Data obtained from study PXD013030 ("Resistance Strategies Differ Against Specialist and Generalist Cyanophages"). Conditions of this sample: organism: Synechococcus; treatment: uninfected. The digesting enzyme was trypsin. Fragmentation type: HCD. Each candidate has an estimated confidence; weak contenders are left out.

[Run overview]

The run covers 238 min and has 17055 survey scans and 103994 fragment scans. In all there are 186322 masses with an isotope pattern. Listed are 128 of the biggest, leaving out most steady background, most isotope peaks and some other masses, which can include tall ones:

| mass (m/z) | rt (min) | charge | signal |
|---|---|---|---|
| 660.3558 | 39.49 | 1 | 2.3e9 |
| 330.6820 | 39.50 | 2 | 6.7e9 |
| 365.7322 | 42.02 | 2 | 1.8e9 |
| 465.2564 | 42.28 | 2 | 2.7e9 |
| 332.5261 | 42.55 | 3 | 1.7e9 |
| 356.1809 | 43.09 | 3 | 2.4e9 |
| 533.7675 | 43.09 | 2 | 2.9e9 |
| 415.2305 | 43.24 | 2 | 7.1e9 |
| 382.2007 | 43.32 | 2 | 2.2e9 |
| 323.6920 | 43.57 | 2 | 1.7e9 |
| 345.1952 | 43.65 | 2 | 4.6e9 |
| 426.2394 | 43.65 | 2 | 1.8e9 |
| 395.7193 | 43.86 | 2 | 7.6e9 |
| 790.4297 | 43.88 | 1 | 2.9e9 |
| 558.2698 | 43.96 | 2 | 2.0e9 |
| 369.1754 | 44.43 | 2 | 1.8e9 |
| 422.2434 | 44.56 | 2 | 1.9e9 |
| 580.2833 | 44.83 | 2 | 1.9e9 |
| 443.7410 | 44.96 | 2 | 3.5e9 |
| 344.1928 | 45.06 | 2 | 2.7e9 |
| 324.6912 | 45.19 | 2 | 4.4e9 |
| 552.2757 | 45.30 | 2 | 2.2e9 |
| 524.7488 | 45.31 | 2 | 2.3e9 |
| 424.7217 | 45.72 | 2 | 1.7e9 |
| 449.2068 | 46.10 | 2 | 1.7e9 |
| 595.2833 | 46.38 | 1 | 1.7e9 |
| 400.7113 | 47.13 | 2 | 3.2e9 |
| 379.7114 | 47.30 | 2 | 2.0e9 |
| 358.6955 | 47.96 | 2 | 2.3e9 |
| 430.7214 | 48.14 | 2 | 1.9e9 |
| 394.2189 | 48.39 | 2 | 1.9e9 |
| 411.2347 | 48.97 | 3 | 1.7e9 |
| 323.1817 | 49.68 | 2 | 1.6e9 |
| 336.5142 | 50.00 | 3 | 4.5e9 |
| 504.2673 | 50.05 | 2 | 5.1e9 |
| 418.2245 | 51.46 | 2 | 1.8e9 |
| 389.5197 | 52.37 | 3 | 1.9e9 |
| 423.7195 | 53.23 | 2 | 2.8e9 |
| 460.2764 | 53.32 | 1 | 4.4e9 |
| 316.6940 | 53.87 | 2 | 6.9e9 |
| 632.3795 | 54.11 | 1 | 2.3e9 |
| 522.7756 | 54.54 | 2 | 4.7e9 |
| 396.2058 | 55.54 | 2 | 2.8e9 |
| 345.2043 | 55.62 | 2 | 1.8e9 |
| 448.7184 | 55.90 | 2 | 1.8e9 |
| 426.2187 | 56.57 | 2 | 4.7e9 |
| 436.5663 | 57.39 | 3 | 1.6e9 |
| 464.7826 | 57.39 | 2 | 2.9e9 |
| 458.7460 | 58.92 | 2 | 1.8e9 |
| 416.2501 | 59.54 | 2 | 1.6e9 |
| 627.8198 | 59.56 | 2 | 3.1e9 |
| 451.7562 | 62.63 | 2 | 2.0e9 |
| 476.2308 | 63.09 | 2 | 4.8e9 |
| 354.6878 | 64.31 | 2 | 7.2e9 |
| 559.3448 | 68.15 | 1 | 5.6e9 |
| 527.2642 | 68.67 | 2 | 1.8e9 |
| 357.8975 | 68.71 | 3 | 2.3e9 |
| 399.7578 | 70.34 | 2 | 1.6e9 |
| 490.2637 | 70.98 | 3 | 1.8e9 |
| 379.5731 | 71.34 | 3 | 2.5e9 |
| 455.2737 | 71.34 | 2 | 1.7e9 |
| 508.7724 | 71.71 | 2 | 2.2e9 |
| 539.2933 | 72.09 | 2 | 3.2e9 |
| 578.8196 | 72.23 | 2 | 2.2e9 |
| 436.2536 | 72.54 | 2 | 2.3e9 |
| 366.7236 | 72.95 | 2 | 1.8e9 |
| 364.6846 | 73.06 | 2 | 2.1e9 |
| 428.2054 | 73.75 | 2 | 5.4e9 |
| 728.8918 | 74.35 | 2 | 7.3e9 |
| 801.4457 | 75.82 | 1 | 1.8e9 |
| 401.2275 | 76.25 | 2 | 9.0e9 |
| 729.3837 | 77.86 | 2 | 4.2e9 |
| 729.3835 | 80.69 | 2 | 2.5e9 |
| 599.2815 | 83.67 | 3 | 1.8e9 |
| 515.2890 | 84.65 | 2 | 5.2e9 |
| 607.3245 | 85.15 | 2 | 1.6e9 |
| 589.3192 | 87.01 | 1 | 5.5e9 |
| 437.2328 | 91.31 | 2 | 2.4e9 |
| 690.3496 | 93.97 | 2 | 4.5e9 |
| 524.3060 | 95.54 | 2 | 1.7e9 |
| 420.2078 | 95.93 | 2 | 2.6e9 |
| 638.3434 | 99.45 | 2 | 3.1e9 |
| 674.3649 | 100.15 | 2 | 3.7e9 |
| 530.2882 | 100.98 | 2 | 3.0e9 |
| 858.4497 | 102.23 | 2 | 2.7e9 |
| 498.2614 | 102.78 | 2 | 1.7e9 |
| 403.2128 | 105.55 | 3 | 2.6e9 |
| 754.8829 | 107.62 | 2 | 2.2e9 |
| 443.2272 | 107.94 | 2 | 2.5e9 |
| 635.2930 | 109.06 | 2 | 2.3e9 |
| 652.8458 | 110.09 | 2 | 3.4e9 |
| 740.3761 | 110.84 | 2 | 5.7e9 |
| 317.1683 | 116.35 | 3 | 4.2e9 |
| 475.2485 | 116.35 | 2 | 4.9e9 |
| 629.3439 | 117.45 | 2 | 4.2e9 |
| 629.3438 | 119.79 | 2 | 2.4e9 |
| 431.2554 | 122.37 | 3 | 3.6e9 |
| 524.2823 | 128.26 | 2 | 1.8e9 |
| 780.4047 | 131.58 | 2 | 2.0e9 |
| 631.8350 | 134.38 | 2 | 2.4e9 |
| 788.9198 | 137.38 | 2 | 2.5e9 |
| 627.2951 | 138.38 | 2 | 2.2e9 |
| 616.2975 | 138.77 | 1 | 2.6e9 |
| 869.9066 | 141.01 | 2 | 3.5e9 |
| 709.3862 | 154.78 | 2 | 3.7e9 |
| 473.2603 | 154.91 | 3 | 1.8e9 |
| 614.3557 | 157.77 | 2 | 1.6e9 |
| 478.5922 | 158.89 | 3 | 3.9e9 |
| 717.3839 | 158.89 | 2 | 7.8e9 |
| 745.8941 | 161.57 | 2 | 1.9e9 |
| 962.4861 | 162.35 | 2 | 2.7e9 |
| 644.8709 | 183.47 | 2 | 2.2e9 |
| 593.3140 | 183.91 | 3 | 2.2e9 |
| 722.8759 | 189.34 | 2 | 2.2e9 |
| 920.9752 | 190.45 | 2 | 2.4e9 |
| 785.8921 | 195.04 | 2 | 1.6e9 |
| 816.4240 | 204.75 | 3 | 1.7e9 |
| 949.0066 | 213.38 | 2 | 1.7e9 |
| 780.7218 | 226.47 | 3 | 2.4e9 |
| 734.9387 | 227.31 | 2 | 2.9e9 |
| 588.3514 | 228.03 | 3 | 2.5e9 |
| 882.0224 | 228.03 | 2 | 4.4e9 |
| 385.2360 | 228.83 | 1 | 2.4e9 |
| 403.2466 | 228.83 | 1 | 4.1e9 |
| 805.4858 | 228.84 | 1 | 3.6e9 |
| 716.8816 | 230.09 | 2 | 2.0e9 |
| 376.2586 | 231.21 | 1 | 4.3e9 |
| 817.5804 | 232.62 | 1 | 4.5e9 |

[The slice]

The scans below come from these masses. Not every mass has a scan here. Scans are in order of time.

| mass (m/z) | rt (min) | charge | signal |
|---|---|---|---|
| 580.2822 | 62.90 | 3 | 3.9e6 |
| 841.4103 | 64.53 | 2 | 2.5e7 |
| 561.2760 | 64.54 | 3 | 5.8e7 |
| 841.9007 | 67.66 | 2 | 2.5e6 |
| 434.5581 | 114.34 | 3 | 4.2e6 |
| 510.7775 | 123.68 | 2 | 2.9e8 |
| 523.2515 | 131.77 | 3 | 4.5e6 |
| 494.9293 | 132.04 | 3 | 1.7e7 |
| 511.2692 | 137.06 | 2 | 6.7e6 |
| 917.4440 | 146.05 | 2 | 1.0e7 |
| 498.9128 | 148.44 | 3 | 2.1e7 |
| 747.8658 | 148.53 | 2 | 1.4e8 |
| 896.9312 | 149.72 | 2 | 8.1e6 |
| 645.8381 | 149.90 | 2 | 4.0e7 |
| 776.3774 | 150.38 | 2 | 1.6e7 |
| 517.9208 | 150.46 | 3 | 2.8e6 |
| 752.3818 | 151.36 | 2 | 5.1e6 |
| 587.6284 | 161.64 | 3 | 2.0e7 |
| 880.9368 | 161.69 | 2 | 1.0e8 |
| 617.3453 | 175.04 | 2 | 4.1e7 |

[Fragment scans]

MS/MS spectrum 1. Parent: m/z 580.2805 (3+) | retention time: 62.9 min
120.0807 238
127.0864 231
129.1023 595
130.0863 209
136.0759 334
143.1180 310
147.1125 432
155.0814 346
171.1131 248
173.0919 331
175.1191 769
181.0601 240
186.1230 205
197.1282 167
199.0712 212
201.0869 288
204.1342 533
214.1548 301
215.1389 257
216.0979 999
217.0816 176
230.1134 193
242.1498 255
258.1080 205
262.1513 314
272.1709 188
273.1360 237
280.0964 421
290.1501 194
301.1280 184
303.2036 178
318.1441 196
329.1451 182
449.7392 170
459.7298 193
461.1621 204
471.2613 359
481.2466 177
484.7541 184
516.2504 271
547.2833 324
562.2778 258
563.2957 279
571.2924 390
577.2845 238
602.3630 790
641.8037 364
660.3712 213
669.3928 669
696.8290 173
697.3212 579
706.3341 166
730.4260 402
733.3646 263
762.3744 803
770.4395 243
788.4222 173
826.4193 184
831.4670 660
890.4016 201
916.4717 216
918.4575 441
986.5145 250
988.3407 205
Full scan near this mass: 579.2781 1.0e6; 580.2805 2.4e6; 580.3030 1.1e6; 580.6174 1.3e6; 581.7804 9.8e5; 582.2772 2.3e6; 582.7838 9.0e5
Top hit: SQLQEGDNH(+57.02)QELVGK
Assignment confidence: possible
Alternatives: SQLQEGD(+57.02)NHQELVGK - unlikely; SQLQEGDNHQE(+57.02)LVGK - unlikely
Assignments (top candidate): 216.0979 [b(2)] | 762.3744 [y(13)^2] | 129.1023 [y(1)-18] | 697.3212 [y(12)-17^2] | 204.1342 [y(2)] | 147.1125 [y(1)] | 641.8037 [y(11)^2] | 577.2845 [y(10)^2] | 199.0712 [b(2)-17] | 130.0863 [y(1)-17] | 186.1230 [y(2)-18] | 303.2036 [y(3)] | 696.8290 [y(12)-18^2]

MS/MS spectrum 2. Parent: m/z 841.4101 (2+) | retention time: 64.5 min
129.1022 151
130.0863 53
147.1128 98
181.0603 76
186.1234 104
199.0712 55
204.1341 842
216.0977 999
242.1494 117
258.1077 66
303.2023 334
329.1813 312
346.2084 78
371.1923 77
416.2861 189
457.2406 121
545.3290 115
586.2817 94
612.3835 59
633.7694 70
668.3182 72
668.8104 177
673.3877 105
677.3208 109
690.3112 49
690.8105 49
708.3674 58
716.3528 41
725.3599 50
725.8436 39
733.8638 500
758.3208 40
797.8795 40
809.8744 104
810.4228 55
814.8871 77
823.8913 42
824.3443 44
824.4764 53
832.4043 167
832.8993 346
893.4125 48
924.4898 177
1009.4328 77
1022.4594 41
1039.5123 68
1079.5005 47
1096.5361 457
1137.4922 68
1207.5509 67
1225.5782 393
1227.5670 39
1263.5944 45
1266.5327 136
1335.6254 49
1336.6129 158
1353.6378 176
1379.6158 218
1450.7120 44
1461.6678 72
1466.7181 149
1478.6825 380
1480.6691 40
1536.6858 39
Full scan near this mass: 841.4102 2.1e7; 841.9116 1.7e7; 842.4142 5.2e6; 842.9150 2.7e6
Top hit: SQLQEGDNHQELVGK
Assignment confidence: confident
Assignments: 216.0977 [b(2)] | 204.1341 [y(2)] | 733.8638 [y(13)^2] | 1096.5361 [y(10)] | 1225.5782 [y(11)] | 1478.6825 [b(13)] | 832.8993 [p-17^2] | 303.2023 [y(3)] | 329.1813 [b(3)] | 1379.6158 [b(12)] | 416.2861 [y(4)] | 668.8104 [y(12)-17^2] | 924.4898 [y(8)] | 1353.6378 [y(12)] | 832.4043 [p-18^2] | 1336.6129 [y(12)-17] | 129.1022 [y(1)-18] | 1466.7181 [y(13)] | 1266.5327 [b(11)] | 457.2406 [b(4)] | 242.1494 [internal QL] | 545.3290 [y(5)] | 677.3208 [y(12)^2] | 673.3877 [y(6)] | 186.1234 [y(2)-18] | 147.1128 [y(1)] | 586.2817 [b(5)] | 371.1923 [internal LQE] | 1009.4328 [b(9)] | 668.3182 [y(12)-18^2] | 1461.6678 [b(13)-17] | 633.7694 [b(11)^2] | 1137.4922 [b(10)] | 1039.5123 [y(9)] | 258.1077 [internal QE] | 199.0712 [b(2)-17] | 130.0863 [y(1)-17] | 690.8105 [b(12)^2+i] | 690.3112 [b(12)^2] | 1335.6254 [y(12)-18] | 1079.5005 [y(10)-17]

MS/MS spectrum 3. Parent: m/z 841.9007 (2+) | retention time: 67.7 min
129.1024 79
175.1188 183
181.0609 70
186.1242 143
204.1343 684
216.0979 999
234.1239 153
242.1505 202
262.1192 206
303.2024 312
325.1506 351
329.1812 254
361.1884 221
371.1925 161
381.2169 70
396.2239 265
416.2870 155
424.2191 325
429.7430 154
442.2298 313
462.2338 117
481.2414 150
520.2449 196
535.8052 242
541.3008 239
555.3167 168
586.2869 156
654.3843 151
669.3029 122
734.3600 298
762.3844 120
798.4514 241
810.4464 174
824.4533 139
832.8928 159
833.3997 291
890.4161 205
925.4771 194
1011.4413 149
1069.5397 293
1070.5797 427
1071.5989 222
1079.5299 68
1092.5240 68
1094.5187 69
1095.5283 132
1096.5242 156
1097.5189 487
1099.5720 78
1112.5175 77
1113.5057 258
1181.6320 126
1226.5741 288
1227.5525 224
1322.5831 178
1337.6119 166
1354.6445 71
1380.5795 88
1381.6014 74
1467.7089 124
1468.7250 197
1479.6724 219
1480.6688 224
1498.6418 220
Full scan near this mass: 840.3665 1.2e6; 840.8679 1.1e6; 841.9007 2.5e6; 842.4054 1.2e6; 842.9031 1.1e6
Relative to scan 2, the neutral mass is about 0.98 Da heavier. Recurring here: that scan's b(2), b(3), b(5), y(2), y(3) and y(4). Shifted by that mass: that scan's b(12) to 1380.5795, b(13) to 1479.6724, y(8) to 925.4771, y(10) to 1097.5189, y(11) to 1226.5741.
Top hit: SQLQEGDN(+0.98)HQELVGK
Assignment confidence: confident
Assignments: 216.0979 [b(2)] | 204.1343 [y(2)] | 1097.5189 [y(10)] | 303.2024 [y(3)] | 734.3600 [y(13)^2] | 833.3997 [p-17^2] | 1226.5741 [y(11)] | 329.1812 [b(3)] | 1480.6688 [b(13)+i] | 1479.6724 [b(13)] | 925.4771 [y(8)] | 810.4464 [y(7)] | 1337.6119 [y(12)-17] | 371.1925 [internal LQE] | 832.8928 [p-18^2] | 586.2869 [b(5)] | 416.2870 [y(4)] | 186.1242 [y(2)-18] | 1467.7089 [y(13)] | 669.3029 [y(12)-17^2] | 1380.5795 [b(12)] | 129.1024 [y(1)-18] | 1354.6445 [y(12)] | 1079.5299 [y(10)-18]

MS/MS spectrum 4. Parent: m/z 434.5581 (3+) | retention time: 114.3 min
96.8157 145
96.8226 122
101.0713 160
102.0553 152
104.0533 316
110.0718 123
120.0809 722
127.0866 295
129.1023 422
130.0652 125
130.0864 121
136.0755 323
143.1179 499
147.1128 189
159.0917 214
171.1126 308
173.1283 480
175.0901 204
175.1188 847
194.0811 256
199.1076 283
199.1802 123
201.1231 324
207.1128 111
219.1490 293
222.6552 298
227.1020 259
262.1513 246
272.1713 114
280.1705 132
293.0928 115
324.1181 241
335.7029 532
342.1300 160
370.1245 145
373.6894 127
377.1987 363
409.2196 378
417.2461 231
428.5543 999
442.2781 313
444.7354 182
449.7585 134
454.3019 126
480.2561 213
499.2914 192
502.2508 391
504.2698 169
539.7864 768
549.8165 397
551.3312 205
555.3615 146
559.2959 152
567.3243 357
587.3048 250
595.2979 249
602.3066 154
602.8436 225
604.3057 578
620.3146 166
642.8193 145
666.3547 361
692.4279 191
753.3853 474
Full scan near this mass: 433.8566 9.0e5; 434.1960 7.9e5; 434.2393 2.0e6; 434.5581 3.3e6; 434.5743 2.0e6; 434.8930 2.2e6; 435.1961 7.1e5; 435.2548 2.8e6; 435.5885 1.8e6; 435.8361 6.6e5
Top hit: QGLDRWELER
Assignment confidence: confident
Assignments: 428.5543 [p-18^3] | 175.1188 [y(1)] | 502.2508 [y(7)^2] | 587.3048 [y(9)^2] | 417.2461 [y(3)] | 159.0917 [W immonium] | 444.7354 [y(6)^2] | 101.0713 [a(1)] | 102.0553 [E immonium]

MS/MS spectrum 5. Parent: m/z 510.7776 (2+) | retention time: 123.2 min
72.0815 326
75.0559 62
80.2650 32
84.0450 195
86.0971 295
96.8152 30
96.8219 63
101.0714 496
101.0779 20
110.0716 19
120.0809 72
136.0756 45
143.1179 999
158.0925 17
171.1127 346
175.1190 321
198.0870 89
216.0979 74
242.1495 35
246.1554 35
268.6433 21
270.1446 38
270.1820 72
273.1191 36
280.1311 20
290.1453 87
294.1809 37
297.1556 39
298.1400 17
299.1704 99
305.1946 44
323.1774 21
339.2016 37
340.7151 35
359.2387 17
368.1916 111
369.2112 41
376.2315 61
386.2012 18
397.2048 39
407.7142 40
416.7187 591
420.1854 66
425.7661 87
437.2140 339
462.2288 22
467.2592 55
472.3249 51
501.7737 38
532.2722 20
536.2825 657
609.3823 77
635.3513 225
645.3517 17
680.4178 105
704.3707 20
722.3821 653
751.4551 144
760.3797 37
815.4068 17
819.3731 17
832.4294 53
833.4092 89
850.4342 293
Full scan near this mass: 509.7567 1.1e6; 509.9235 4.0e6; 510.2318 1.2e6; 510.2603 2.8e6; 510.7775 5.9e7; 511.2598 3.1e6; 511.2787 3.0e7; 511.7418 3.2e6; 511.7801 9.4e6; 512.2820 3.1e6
Top hit: GIQSVVFDR
Assignment confidence: confident
Assignments: 143.1179 [a(2)] | 536.2825 [y(4)] | 722.3821 [y(6)] | 416.7187 [y(7)-18^2] | 101.0714 [Q immonium] | 171.1127 [b(2)] | 437.2140 [y(3)] | 72.0815 [V immonium] | 175.1190 [y(1)] | 86.0971 [L/I immonium] | 850.4342 [y(7)] | 635.3513 [y(5)] | 84.0450 [Q-17 immonium] | 368.1916 [b(4)-18] | 299.1704 [b(3)] | 833.4092 [y(7)-17] | 198.0870 [internal QS-18] | 290.1453 [y(2)] | 216.0979 [internal QS] | 120.0809 [F immonium] | 420.1854 [y(3)-17] | 467.2592 [b(5)-18] | 832.4294 [y(7)-18] | 501.7737 [p-18^2] | 273.1191 [y(2)-17] | 242.1495 [internal IQ] | 268.6433 [y(4)^2] | 704.3707 [y(6)-18] | 386.2012 [b(4)] | 158.0925 [y(1)-17]

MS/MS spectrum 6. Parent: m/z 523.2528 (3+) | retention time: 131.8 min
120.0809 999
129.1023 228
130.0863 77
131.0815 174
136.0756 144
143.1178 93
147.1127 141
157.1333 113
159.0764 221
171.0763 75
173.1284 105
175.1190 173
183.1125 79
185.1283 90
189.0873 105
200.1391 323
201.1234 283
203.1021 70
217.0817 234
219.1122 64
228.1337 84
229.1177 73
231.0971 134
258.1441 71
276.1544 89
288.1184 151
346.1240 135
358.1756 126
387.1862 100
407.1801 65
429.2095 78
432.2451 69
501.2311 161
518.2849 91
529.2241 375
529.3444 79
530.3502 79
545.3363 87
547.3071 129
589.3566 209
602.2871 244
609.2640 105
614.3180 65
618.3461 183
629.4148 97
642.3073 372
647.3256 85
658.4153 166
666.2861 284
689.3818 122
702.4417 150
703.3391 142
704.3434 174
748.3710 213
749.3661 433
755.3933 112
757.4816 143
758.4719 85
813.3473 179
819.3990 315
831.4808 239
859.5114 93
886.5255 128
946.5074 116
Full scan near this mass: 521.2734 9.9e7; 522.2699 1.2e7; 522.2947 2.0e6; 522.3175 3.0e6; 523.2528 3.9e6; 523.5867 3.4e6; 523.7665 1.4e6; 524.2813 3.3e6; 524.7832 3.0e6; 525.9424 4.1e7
Top hit: (+57.02)-SPTGEIIFGGETM(+15.99)R
Assignment confidence: possible
Assignments: 120.0809 [F immonium] | 529.2241 [b(5)] | 642.3073 [b(6)] | 666.2861 [y(6)] | 602.2871 [y(6)-64] | 813.3473 [y(7)] | 175.1190 [y(1)] | 501.2311 [a(5)] | 288.1184 [internal TGE] | 703.3391 [y(13)-18^2] | 755.3933 [b(7)] | 609.2640 [y(5)] | 407.1801 [y(7)^2]

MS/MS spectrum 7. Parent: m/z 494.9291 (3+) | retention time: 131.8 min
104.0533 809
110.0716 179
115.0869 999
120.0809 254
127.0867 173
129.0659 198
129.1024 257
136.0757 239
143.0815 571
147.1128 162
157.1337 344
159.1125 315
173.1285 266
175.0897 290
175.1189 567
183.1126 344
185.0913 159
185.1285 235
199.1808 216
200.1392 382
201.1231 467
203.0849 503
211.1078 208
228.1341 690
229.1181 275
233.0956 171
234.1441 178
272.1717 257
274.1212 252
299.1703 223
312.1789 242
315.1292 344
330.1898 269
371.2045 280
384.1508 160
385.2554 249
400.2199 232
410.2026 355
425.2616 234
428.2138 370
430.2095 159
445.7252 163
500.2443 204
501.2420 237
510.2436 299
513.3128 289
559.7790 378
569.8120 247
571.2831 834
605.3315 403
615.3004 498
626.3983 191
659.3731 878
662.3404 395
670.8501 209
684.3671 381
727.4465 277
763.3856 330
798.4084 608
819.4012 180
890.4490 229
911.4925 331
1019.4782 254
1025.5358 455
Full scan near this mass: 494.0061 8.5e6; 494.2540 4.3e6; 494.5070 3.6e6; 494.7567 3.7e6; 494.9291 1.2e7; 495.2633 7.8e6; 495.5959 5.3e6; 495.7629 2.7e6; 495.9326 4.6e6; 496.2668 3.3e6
Top hit: AAMALNLNIAEHSK
Assignment confidence: confident
Assignments: 115.0869 [a(2)] | 571.2831 [y(5)] | 104.0533 [M immonium] | 798.4084 [y(7)] | 143.0815 [b(2)] | 1025.5358 [y(9)] | 605.3315 [y(11)^2] | 662.3404 [y(12)-17^2] | 684.3671 [y(6)] | 911.4925 [y(8)] | 371.2045 [y(3)] | 129.1024 [y(1)-18] | 274.1212 [b(3)] | 569.8120 [y(10)^2] | 299.1703 [internal ALN] | 670.8501 [y(12)^2] | 500.2443 [y(4)] | 110.0716 [H immonium] | 234.1441 [y(2)] | 147.1128 [y(1)] | 430.2095 [internal MALN]
Likely co-fragmented peptide: AGADIISVQVEAC(+57.02)PHLHR (4+), giving 129.0659 [b(2)] | 175.1189 [y(1)] | 312.1789 [y(2)] | 315.1292 [b(4)] | 425.2616 [y(3)] | 428.2138 [b(5)] | 659.3731 [y(5)] | 819.4012 [y(6)] | 1019.4782 [y(8)]

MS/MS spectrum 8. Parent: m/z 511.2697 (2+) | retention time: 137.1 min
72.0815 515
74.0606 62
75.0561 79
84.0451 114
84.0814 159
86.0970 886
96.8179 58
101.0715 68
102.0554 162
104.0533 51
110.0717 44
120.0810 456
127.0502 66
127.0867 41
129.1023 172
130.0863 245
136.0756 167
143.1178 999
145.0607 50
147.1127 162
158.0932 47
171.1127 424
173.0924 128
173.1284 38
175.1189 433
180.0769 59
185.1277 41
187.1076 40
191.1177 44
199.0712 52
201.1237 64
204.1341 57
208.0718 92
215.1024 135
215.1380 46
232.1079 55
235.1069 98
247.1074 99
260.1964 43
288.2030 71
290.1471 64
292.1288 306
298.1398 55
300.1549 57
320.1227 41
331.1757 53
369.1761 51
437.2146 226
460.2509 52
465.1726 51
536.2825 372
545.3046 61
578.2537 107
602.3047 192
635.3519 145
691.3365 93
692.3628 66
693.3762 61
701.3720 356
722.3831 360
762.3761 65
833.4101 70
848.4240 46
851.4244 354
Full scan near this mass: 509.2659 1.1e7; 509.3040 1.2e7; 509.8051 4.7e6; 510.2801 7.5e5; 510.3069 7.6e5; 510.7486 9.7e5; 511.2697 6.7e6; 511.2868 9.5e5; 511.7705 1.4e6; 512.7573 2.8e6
Relative to scan 5, this peptide measures about 0.98 Da heavier. The peaks in common include that scan's b(2), y(1), y(2), y(3), y(4), y(5) and y(6). Moved by the same mass: that scan's b(3) to 300.1549, y(7) to 851.4244.
Top hit: GIQ(+0.98)SVVFDR
Assignment confidence: confident
Assignments: 143.1178 [a(2)] | 86.0970 [L/I immonium] | 72.0815 [V immonium] | 120.0810 [F immonium] | 175.1189 [y(1)] | 171.1127 [b(2)] | 536.2825 [y(4)] | 722.3831 [y(6)] | 851.4244 [y(7)] | 437.2146 [y(3)] | 635.3519 [y(5)] | 833.4101 [y(7)-18] | 290.1471 [y(2)] | 300.1549 [b(3)] | 369.1761 [b(4)-18] | 158.0932 [y(1)-17] | 187.1076 [internal SV]

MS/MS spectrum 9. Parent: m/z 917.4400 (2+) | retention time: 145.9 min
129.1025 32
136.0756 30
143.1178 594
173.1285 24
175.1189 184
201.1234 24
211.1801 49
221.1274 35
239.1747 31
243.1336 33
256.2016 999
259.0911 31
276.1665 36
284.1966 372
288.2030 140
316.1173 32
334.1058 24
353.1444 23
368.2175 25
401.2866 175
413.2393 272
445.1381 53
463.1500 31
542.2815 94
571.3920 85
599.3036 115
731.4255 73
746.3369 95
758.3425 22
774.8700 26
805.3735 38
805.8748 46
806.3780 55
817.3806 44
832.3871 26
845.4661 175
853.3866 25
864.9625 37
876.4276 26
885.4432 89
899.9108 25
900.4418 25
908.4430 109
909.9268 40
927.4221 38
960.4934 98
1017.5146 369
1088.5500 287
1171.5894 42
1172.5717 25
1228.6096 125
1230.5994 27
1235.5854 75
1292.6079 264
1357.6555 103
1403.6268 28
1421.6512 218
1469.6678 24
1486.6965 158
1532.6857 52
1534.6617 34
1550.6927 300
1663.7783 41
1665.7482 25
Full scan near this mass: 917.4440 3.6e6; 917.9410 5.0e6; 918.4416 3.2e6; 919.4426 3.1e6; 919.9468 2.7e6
Top hit: (+57.02)-LLEEGM(+15.99)AGDNC(+57.02)GLLLR
Assignment confidence: likely
Assignments: 256.2016 [a(2)] | 143.1178 [a(1)] | 284.1966 [b(2)] | 1017.5146 [y(9)] | 1550.6927 [y(14)] | 1088.5500 [y(10)] | 413.2393 [b(3)] | 1292.6079 [y(12)] | 1421.6512 [y(13)] | 175.1189 [y(1)] | 401.2866 [y(3)] | 845.4661 [y(7)] | 1486.6965 [y(14)-64] | 288.2030 [y(2)] | 1228.6096 [y(12)-64] | 599.3036 [b(5)] | 908.4430 [p-18^2] | 1357.6555 [y(13)-64] | 960.4934 [y(8)] | 746.3369 [b(6)] | 542.2815 [b(4)] | 885.4432 [p-64^2] | 571.3920 [y(5)] | 1235.5854 [y(11)] | 731.4255 [y(6)] | 1532.6857 [y(14)-18] | 817.3806 [b(7)] | 1171.5894 [y(11)-64] | 1663.7783 [y(15)] | 243.1336 [internal LE] | 463.1500 [internal EEGM(+15.99)] | 259.0911 [internal EE] | 832.3871 [y(15)^2] | 334.1058 [internal EGM(+15.99)]

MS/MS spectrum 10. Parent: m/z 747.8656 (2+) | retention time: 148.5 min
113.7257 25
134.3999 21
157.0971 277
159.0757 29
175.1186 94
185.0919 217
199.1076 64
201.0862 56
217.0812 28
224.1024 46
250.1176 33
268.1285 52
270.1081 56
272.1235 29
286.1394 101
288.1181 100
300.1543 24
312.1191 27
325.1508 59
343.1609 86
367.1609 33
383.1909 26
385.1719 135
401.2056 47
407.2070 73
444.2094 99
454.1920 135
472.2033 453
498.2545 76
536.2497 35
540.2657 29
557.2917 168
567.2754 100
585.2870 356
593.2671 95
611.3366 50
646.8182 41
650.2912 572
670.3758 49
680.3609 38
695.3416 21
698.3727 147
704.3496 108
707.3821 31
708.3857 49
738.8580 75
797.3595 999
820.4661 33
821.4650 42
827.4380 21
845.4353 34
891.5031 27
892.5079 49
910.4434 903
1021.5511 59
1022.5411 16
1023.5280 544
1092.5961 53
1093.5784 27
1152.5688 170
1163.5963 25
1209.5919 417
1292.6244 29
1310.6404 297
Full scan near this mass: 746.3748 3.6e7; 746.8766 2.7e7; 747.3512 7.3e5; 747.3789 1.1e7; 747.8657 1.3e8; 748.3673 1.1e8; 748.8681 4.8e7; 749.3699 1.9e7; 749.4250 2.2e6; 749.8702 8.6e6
Top hit: SPTGEIIFGGETMR
Assignment confidence: confident
Assignments: 797.3595 [y(7)] | 910.4434 [y(8)] | 650.2912 [y(6)] | 1023.5280 [y(9)] | 472.2033 [b(5)] | 1209.5919 [y(11)] | 585.2870 [b(6)] | 1310.6404 [y(12)] | 157.0971 [a(2)] | 185.0919 [b(2)] | 1152.5688 [y(10)] | 557.2917 [a(6)] | 698.3727 [b(7)] | 454.1920 [b(5)-18] | 385.1719 [internal PTGE] | 704.3496 [y(13)^2] | 286.1394 [b(3)] | 567.2754 [b(6)-18] | 288.1181 [internal TGE] | 444.2094 [a(5)] | 593.2671 [y(5)] | 175.1186 [y(1)] | 343.1609 [b(4)] | 498.2545 [internal PTGEI] | 738.8580 [p-18^2] | 407.2070 [y(3)] | 199.1076 [internal PT] | 325.1508 [b(4)-18] | 270.1081 [internal TGE-18] | 268.1285 [b(3)-18] | 611.3366 [internal PTGEII] | 670.3758 [a(7)] | 401.2056 [internal TGEI] | 646.8182 [y(12)-18^2] | 680.3609 [b(7)-18] | 536.2497 [y(4)] | 845.4353 [b(8)] | 159.0757 [internal TG] | 1292.6244 [y(12)-18] | 300.1543 [internal GEI] | 695.3416 [y(13)-18^2]

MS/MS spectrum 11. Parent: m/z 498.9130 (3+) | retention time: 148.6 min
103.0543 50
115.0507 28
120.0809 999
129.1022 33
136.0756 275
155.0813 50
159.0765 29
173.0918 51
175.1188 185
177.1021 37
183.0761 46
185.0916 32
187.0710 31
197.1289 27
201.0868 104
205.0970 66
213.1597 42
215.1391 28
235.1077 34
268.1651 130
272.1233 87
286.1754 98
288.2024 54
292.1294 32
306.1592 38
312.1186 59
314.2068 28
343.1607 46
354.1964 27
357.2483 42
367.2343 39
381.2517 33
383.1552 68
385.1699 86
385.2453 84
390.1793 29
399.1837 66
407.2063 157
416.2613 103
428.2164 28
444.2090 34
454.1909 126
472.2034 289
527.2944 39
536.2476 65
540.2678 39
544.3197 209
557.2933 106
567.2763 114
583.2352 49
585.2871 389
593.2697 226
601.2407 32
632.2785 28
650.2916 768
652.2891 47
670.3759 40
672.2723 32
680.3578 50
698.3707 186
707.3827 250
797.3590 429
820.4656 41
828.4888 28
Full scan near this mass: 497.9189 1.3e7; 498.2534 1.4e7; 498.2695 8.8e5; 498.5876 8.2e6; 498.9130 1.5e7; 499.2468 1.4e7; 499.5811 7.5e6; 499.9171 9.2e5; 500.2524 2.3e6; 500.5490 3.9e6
Same neutral mass as scan 10, in a different charge state and at about the same time. The peaks in common include scan 10's b(6), b(7), y(1), y(3), y(4), y(5), y(6) and y(7).
Top hit: SPTGEIIFGGETMR
Assignment confidence: confident
Assignments: 120.0809 [F immonium] | 650.2916 [y(6)] | 797.3590 [y(7)] | 585.2871 [b(6)] | 472.2034 [b(5)] | 593.2697 [y(5)] | 698.3707 [b(7)] | 175.1188 [y(1)] | 407.2063 [y(3)] | 454.1909 [b(5)-18] | 567.2763 [b(6)-18] | 557.2933 [a(6)] | 385.1699 [internal PTGE] | 205.0970 [internal FG] | 399.1837 [y(7)^2] | 536.2476 [y(4)] | 680.3578 [b(7)-18] | 343.1607 [b(4)] | 670.3759 [a(7)] | 306.1592 [y(2)] | 177.1021 [internal FG-28] | 444.2090 [a(5)] | 185.0916 [b(2)] | 187.0710 [internal GE] | 159.0765 [internal TG] | 390.1793 [y(3)-17] | 632.2785 [y(6)-18] | 115.0507 [internal GG]
Likely co-fragmented peptide: EAEAAEALYQQIR (3+), giving 201.0868 [b(2)] | 288.2024 [y(2)] | 416.2613 [y(3)] | 544.3197 [y(4)] | 707.3827 [y(5)] | 820.4656 [y(6)]

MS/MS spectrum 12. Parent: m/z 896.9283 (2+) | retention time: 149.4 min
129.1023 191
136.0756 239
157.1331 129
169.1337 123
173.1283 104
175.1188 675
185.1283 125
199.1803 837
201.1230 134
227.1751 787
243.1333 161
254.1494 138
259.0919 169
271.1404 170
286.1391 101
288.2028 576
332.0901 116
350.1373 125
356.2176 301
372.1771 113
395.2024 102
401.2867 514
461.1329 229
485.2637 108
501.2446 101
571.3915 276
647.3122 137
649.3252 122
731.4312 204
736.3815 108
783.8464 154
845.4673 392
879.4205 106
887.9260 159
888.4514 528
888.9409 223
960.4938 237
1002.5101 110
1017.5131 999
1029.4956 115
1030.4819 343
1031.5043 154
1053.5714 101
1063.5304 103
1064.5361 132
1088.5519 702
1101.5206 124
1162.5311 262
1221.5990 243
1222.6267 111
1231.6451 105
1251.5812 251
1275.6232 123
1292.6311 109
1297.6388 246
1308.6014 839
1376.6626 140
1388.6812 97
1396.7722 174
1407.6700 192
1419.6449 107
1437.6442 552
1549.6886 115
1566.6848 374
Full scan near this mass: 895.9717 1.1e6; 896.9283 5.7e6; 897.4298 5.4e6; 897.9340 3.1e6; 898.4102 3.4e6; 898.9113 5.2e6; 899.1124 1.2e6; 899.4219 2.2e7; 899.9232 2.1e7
Top hit: LLEEGM(+31.99)AGDNC(+57.02)GLLLR
Assignment confidence: probable
Assignments: 1017.5131 [y(9)] | 1308.6014 [y(12)] | 199.1803 [a(2)] | 227.1751 [b(2)] | 1088.5519 [y(10)] | 175.1188 [y(1)] | 288.2028 [y(2)] | 1437.6442 [y(13)] | 401.2867 [y(3)] | 845.4673 [y(7)] | 1566.6848 [y(14)] | 356.2176 [b(3)] | 571.3915 [y(5)] | 1251.5812 [y(11)] | 960.4938 [y(8)] | 259.0919 [internal EE] | 243.1333 [internal LE] | 887.9260 [p-18^2] | 783.8464 [y(14)^2] | 372.1771 [internal LEE] | 485.2637 [b(4)] | 1419.6449 [y(13)-18]

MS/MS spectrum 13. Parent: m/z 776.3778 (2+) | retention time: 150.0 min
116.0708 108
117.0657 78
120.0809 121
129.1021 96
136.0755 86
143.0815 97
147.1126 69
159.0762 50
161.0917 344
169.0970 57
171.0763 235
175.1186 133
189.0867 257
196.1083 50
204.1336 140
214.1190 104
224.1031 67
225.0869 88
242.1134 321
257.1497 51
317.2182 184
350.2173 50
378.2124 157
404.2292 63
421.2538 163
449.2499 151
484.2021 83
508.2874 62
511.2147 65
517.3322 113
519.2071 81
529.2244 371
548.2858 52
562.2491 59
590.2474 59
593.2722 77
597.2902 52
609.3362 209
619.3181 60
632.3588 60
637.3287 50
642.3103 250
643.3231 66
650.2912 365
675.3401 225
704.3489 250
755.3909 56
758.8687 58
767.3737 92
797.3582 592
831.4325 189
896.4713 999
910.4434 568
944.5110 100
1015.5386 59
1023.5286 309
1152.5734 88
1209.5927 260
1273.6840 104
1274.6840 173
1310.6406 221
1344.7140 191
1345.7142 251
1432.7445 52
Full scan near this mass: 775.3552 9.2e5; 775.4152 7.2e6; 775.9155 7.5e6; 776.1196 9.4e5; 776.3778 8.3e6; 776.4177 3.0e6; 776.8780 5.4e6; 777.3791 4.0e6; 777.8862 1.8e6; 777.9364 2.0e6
Against scan 11, the neutral mass is about 57.02 Da heavier. The peaks in common include that scan's y(1), y(5), y(6) and y(7). Shifted by that mass: that scan's b(2) to 242.1134, b(5) to 529.2244, b(6) to 642.3103, b(7) to 755.3909.
Top hit: (+57.02)-SPTGEIIFGGETMR
Assignment confidence: probable
Assignments: 797.3582 [y(7)] | 910.4434 [y(8)] | 529.2244 [b(5)] | 650.2912 [y(6)] | 242.1134 [b(2)] | 1023.5286 [y(9)] | 1209.5927 [y(11)] | 642.3103 [b(6)] | 704.3489 [y(13)^2] | 1310.6406 [y(12)] | 175.1186 [y(1)] | 120.0809 [F immonium] | 214.1190 [a(2)] | 767.3737 [p-18^2] | 1152.5734 [y(10)] | 117.0657 [a(1)] | 593.2722 [y(5)] | 224.1031 [b(2)-18] | 511.2147 [b(5)-18] | 755.3909 [b(7)] | 159.0762 [internal TG]

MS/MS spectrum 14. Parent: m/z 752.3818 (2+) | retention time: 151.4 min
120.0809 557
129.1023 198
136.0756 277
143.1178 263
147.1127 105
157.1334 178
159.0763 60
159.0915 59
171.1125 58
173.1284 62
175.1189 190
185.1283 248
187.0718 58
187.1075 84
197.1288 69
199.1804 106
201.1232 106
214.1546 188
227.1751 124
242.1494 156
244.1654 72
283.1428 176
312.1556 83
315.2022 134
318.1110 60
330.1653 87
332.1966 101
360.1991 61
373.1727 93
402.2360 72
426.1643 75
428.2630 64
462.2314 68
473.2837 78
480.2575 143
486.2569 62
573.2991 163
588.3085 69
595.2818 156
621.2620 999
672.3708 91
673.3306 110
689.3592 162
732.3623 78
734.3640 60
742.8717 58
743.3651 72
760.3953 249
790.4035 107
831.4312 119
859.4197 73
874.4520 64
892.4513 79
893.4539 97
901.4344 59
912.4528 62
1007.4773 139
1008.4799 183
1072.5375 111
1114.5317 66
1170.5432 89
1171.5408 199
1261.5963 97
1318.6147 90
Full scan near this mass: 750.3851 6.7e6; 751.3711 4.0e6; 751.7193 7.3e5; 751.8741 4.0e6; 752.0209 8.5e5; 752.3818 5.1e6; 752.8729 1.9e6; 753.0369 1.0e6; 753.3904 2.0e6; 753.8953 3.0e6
Top hit: VAAC(+57.02)ALGDINWNAK with an M+1 precursor
Assignment confidence: possible
Assignments: 143.1178 [a(2)] | 129.1023 [y(1)-18] | 214.1546 [a(3)] | 242.1494 [b(3)] | 201.1232 [y(2)-17] | 147.1127 [y(1)] | 1261.5963 [y(11)] | 743.3651 [p-17^2] | 159.0915 [W immonium] | 742.8717 [p-18^2] | 171.1125 [b(2)]

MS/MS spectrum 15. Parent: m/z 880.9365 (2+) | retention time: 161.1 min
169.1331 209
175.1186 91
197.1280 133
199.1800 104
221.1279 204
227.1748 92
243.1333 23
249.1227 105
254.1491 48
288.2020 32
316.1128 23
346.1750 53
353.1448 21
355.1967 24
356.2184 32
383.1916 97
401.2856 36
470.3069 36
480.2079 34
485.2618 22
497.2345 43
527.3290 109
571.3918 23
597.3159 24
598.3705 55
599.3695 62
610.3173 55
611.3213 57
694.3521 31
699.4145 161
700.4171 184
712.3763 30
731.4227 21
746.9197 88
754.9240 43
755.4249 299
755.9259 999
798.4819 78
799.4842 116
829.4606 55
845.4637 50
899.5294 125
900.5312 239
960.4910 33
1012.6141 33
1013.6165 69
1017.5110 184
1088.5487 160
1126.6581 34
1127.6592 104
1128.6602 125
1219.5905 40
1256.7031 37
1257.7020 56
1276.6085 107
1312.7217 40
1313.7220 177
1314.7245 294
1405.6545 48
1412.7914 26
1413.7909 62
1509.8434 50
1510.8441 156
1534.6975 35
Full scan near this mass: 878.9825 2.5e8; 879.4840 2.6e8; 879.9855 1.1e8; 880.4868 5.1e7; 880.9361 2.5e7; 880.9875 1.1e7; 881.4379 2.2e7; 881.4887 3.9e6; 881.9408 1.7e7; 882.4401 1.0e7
Compared with scan 12, this peptide measures about 31.98 Da lighter. Recurring here: that scan's y(1), y(2), y(3), y(5), y(7), y(8), y(9) and y(10). Shifted by that mass: that scan's y(11) to 1219.5905, y(12) to 1276.6085, y(13) to 1405.6545, y(14) to 1534.6975.
Top hit: LLEEGMAGDNC(+57.02)GLLLR
Assignment confidence: confident
Assignments: 1017.5110 [y(9)] | 1088.5487 [y(10)] | 1276.6085 [y(12)] | 199.1800 [a(2)] | 227.1748 [b(2)] | 175.1186 [y(1)] | 845.4637 [y(7)] | 1405.6545 [y(13)] | 1219.5905 [y(11)] | 401.2856 [y(3)] | 1534.6975 [y(14)] | 960.4910 [y(8)] | 356.2184 [b(3)] | 288.2020 [y(2)] | 571.3918 [y(5)] | 485.2618 [b(4)] | 731.4227 [y(6)]

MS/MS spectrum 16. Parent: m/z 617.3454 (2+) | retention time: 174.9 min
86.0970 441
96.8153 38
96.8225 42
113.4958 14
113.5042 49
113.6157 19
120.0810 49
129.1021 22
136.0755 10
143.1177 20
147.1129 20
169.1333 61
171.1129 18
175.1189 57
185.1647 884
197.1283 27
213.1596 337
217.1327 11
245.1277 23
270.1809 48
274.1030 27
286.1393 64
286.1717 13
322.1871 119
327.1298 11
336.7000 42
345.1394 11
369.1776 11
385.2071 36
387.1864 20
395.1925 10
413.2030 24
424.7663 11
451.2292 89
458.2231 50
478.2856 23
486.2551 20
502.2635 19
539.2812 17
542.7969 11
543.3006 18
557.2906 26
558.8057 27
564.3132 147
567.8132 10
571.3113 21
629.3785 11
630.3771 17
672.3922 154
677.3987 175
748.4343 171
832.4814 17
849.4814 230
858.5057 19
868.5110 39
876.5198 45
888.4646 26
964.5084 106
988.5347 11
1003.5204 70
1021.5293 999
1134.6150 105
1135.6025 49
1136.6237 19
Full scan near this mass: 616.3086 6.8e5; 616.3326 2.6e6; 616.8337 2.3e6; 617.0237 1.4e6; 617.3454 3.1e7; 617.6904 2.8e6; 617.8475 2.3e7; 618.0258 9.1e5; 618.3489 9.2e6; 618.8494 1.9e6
Top hit: VLGDTALLEFR
Assignment confidence: confident
Assignments: 1021.5293 [y(9)] | 185.1647 [a(2)] | 86.0970 [L/I immonium] | 213.1596 [b(2)] | 849.4814 [y(7)] | 677.3987 [y(5)] | 748.4343 [y(6)] | 564.3132 [y(4)] | 322.1871 [y(2)] | 964.5084 [y(8)] | 1134.6150 [y(10)] | 451.2292 [y(3)] | 1003.5204 [y(9)-18] | 286.1393 [internal LGD] | 175.1189 [y(1)] | 120.0810 [F immonium] | 270.1809 [b(3)] | 385.2071 [b(4)] | 274.1030 [internal GDT] | 558.8057 [y(10)-18^2] | 557.2906 [b(6)] | 143.1177 [internal LG-28] | 486.2551 [b(5)] | 387.1864 [internal LGDT] | 502.2635 [y(9)-18^2] | 171.1129 [internal LG] | 539.2812 [b(6)-18] | 345.1394 [internal GDTA] | 567.8132 [y(10)^2]

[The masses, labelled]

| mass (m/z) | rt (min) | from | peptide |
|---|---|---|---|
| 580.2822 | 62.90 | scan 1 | SQLQEGDNH(+57.02)QELVGK (only a guess) |
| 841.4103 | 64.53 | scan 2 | SQLQEGDNHQELVGK |
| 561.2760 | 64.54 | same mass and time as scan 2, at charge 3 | SQLQEGDNHQELVGK |
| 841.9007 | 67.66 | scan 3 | SQLQEGDN(+0.98)HQELVGK |
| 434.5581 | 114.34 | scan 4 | QGLDRWELER |
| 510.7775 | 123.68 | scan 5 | GIQSVVFDR |
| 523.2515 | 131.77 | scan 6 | (+57.02)-SPTGEIIFGGETM(+15.99)R (only a guess) |
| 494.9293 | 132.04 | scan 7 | AAMALNLNIAEHSK |
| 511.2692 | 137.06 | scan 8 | GIQ(+0.98)SVVFDR |
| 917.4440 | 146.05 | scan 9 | (+57.02)-LLEEGM(+15.99)AGDNC(+57.02)GLLLR (uncertain) |
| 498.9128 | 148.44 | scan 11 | SPTGEIIFGGETMR |
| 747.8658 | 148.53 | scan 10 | SPTGEIIFGGETMR |
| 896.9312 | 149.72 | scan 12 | LLEEGM(+31.99)AGDNC(+57.02)GLLLR |
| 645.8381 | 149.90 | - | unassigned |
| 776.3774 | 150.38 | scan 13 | (+57.02)-SPTGEIIFGGETMR |
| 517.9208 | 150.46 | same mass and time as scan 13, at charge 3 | (+57.02)-SPTGEIIFGGETMR |
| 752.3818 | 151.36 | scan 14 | VAAC(+57.02)ALGDINWNAK with an M+1 precursor (only a guess) |
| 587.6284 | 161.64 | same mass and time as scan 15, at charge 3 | LLEEGMAGDNC(+57.02)GLLLR |
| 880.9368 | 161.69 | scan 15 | LLEEGMAGDNC(+57.02)GLLLR |
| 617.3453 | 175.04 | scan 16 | VLGDTALLEFR |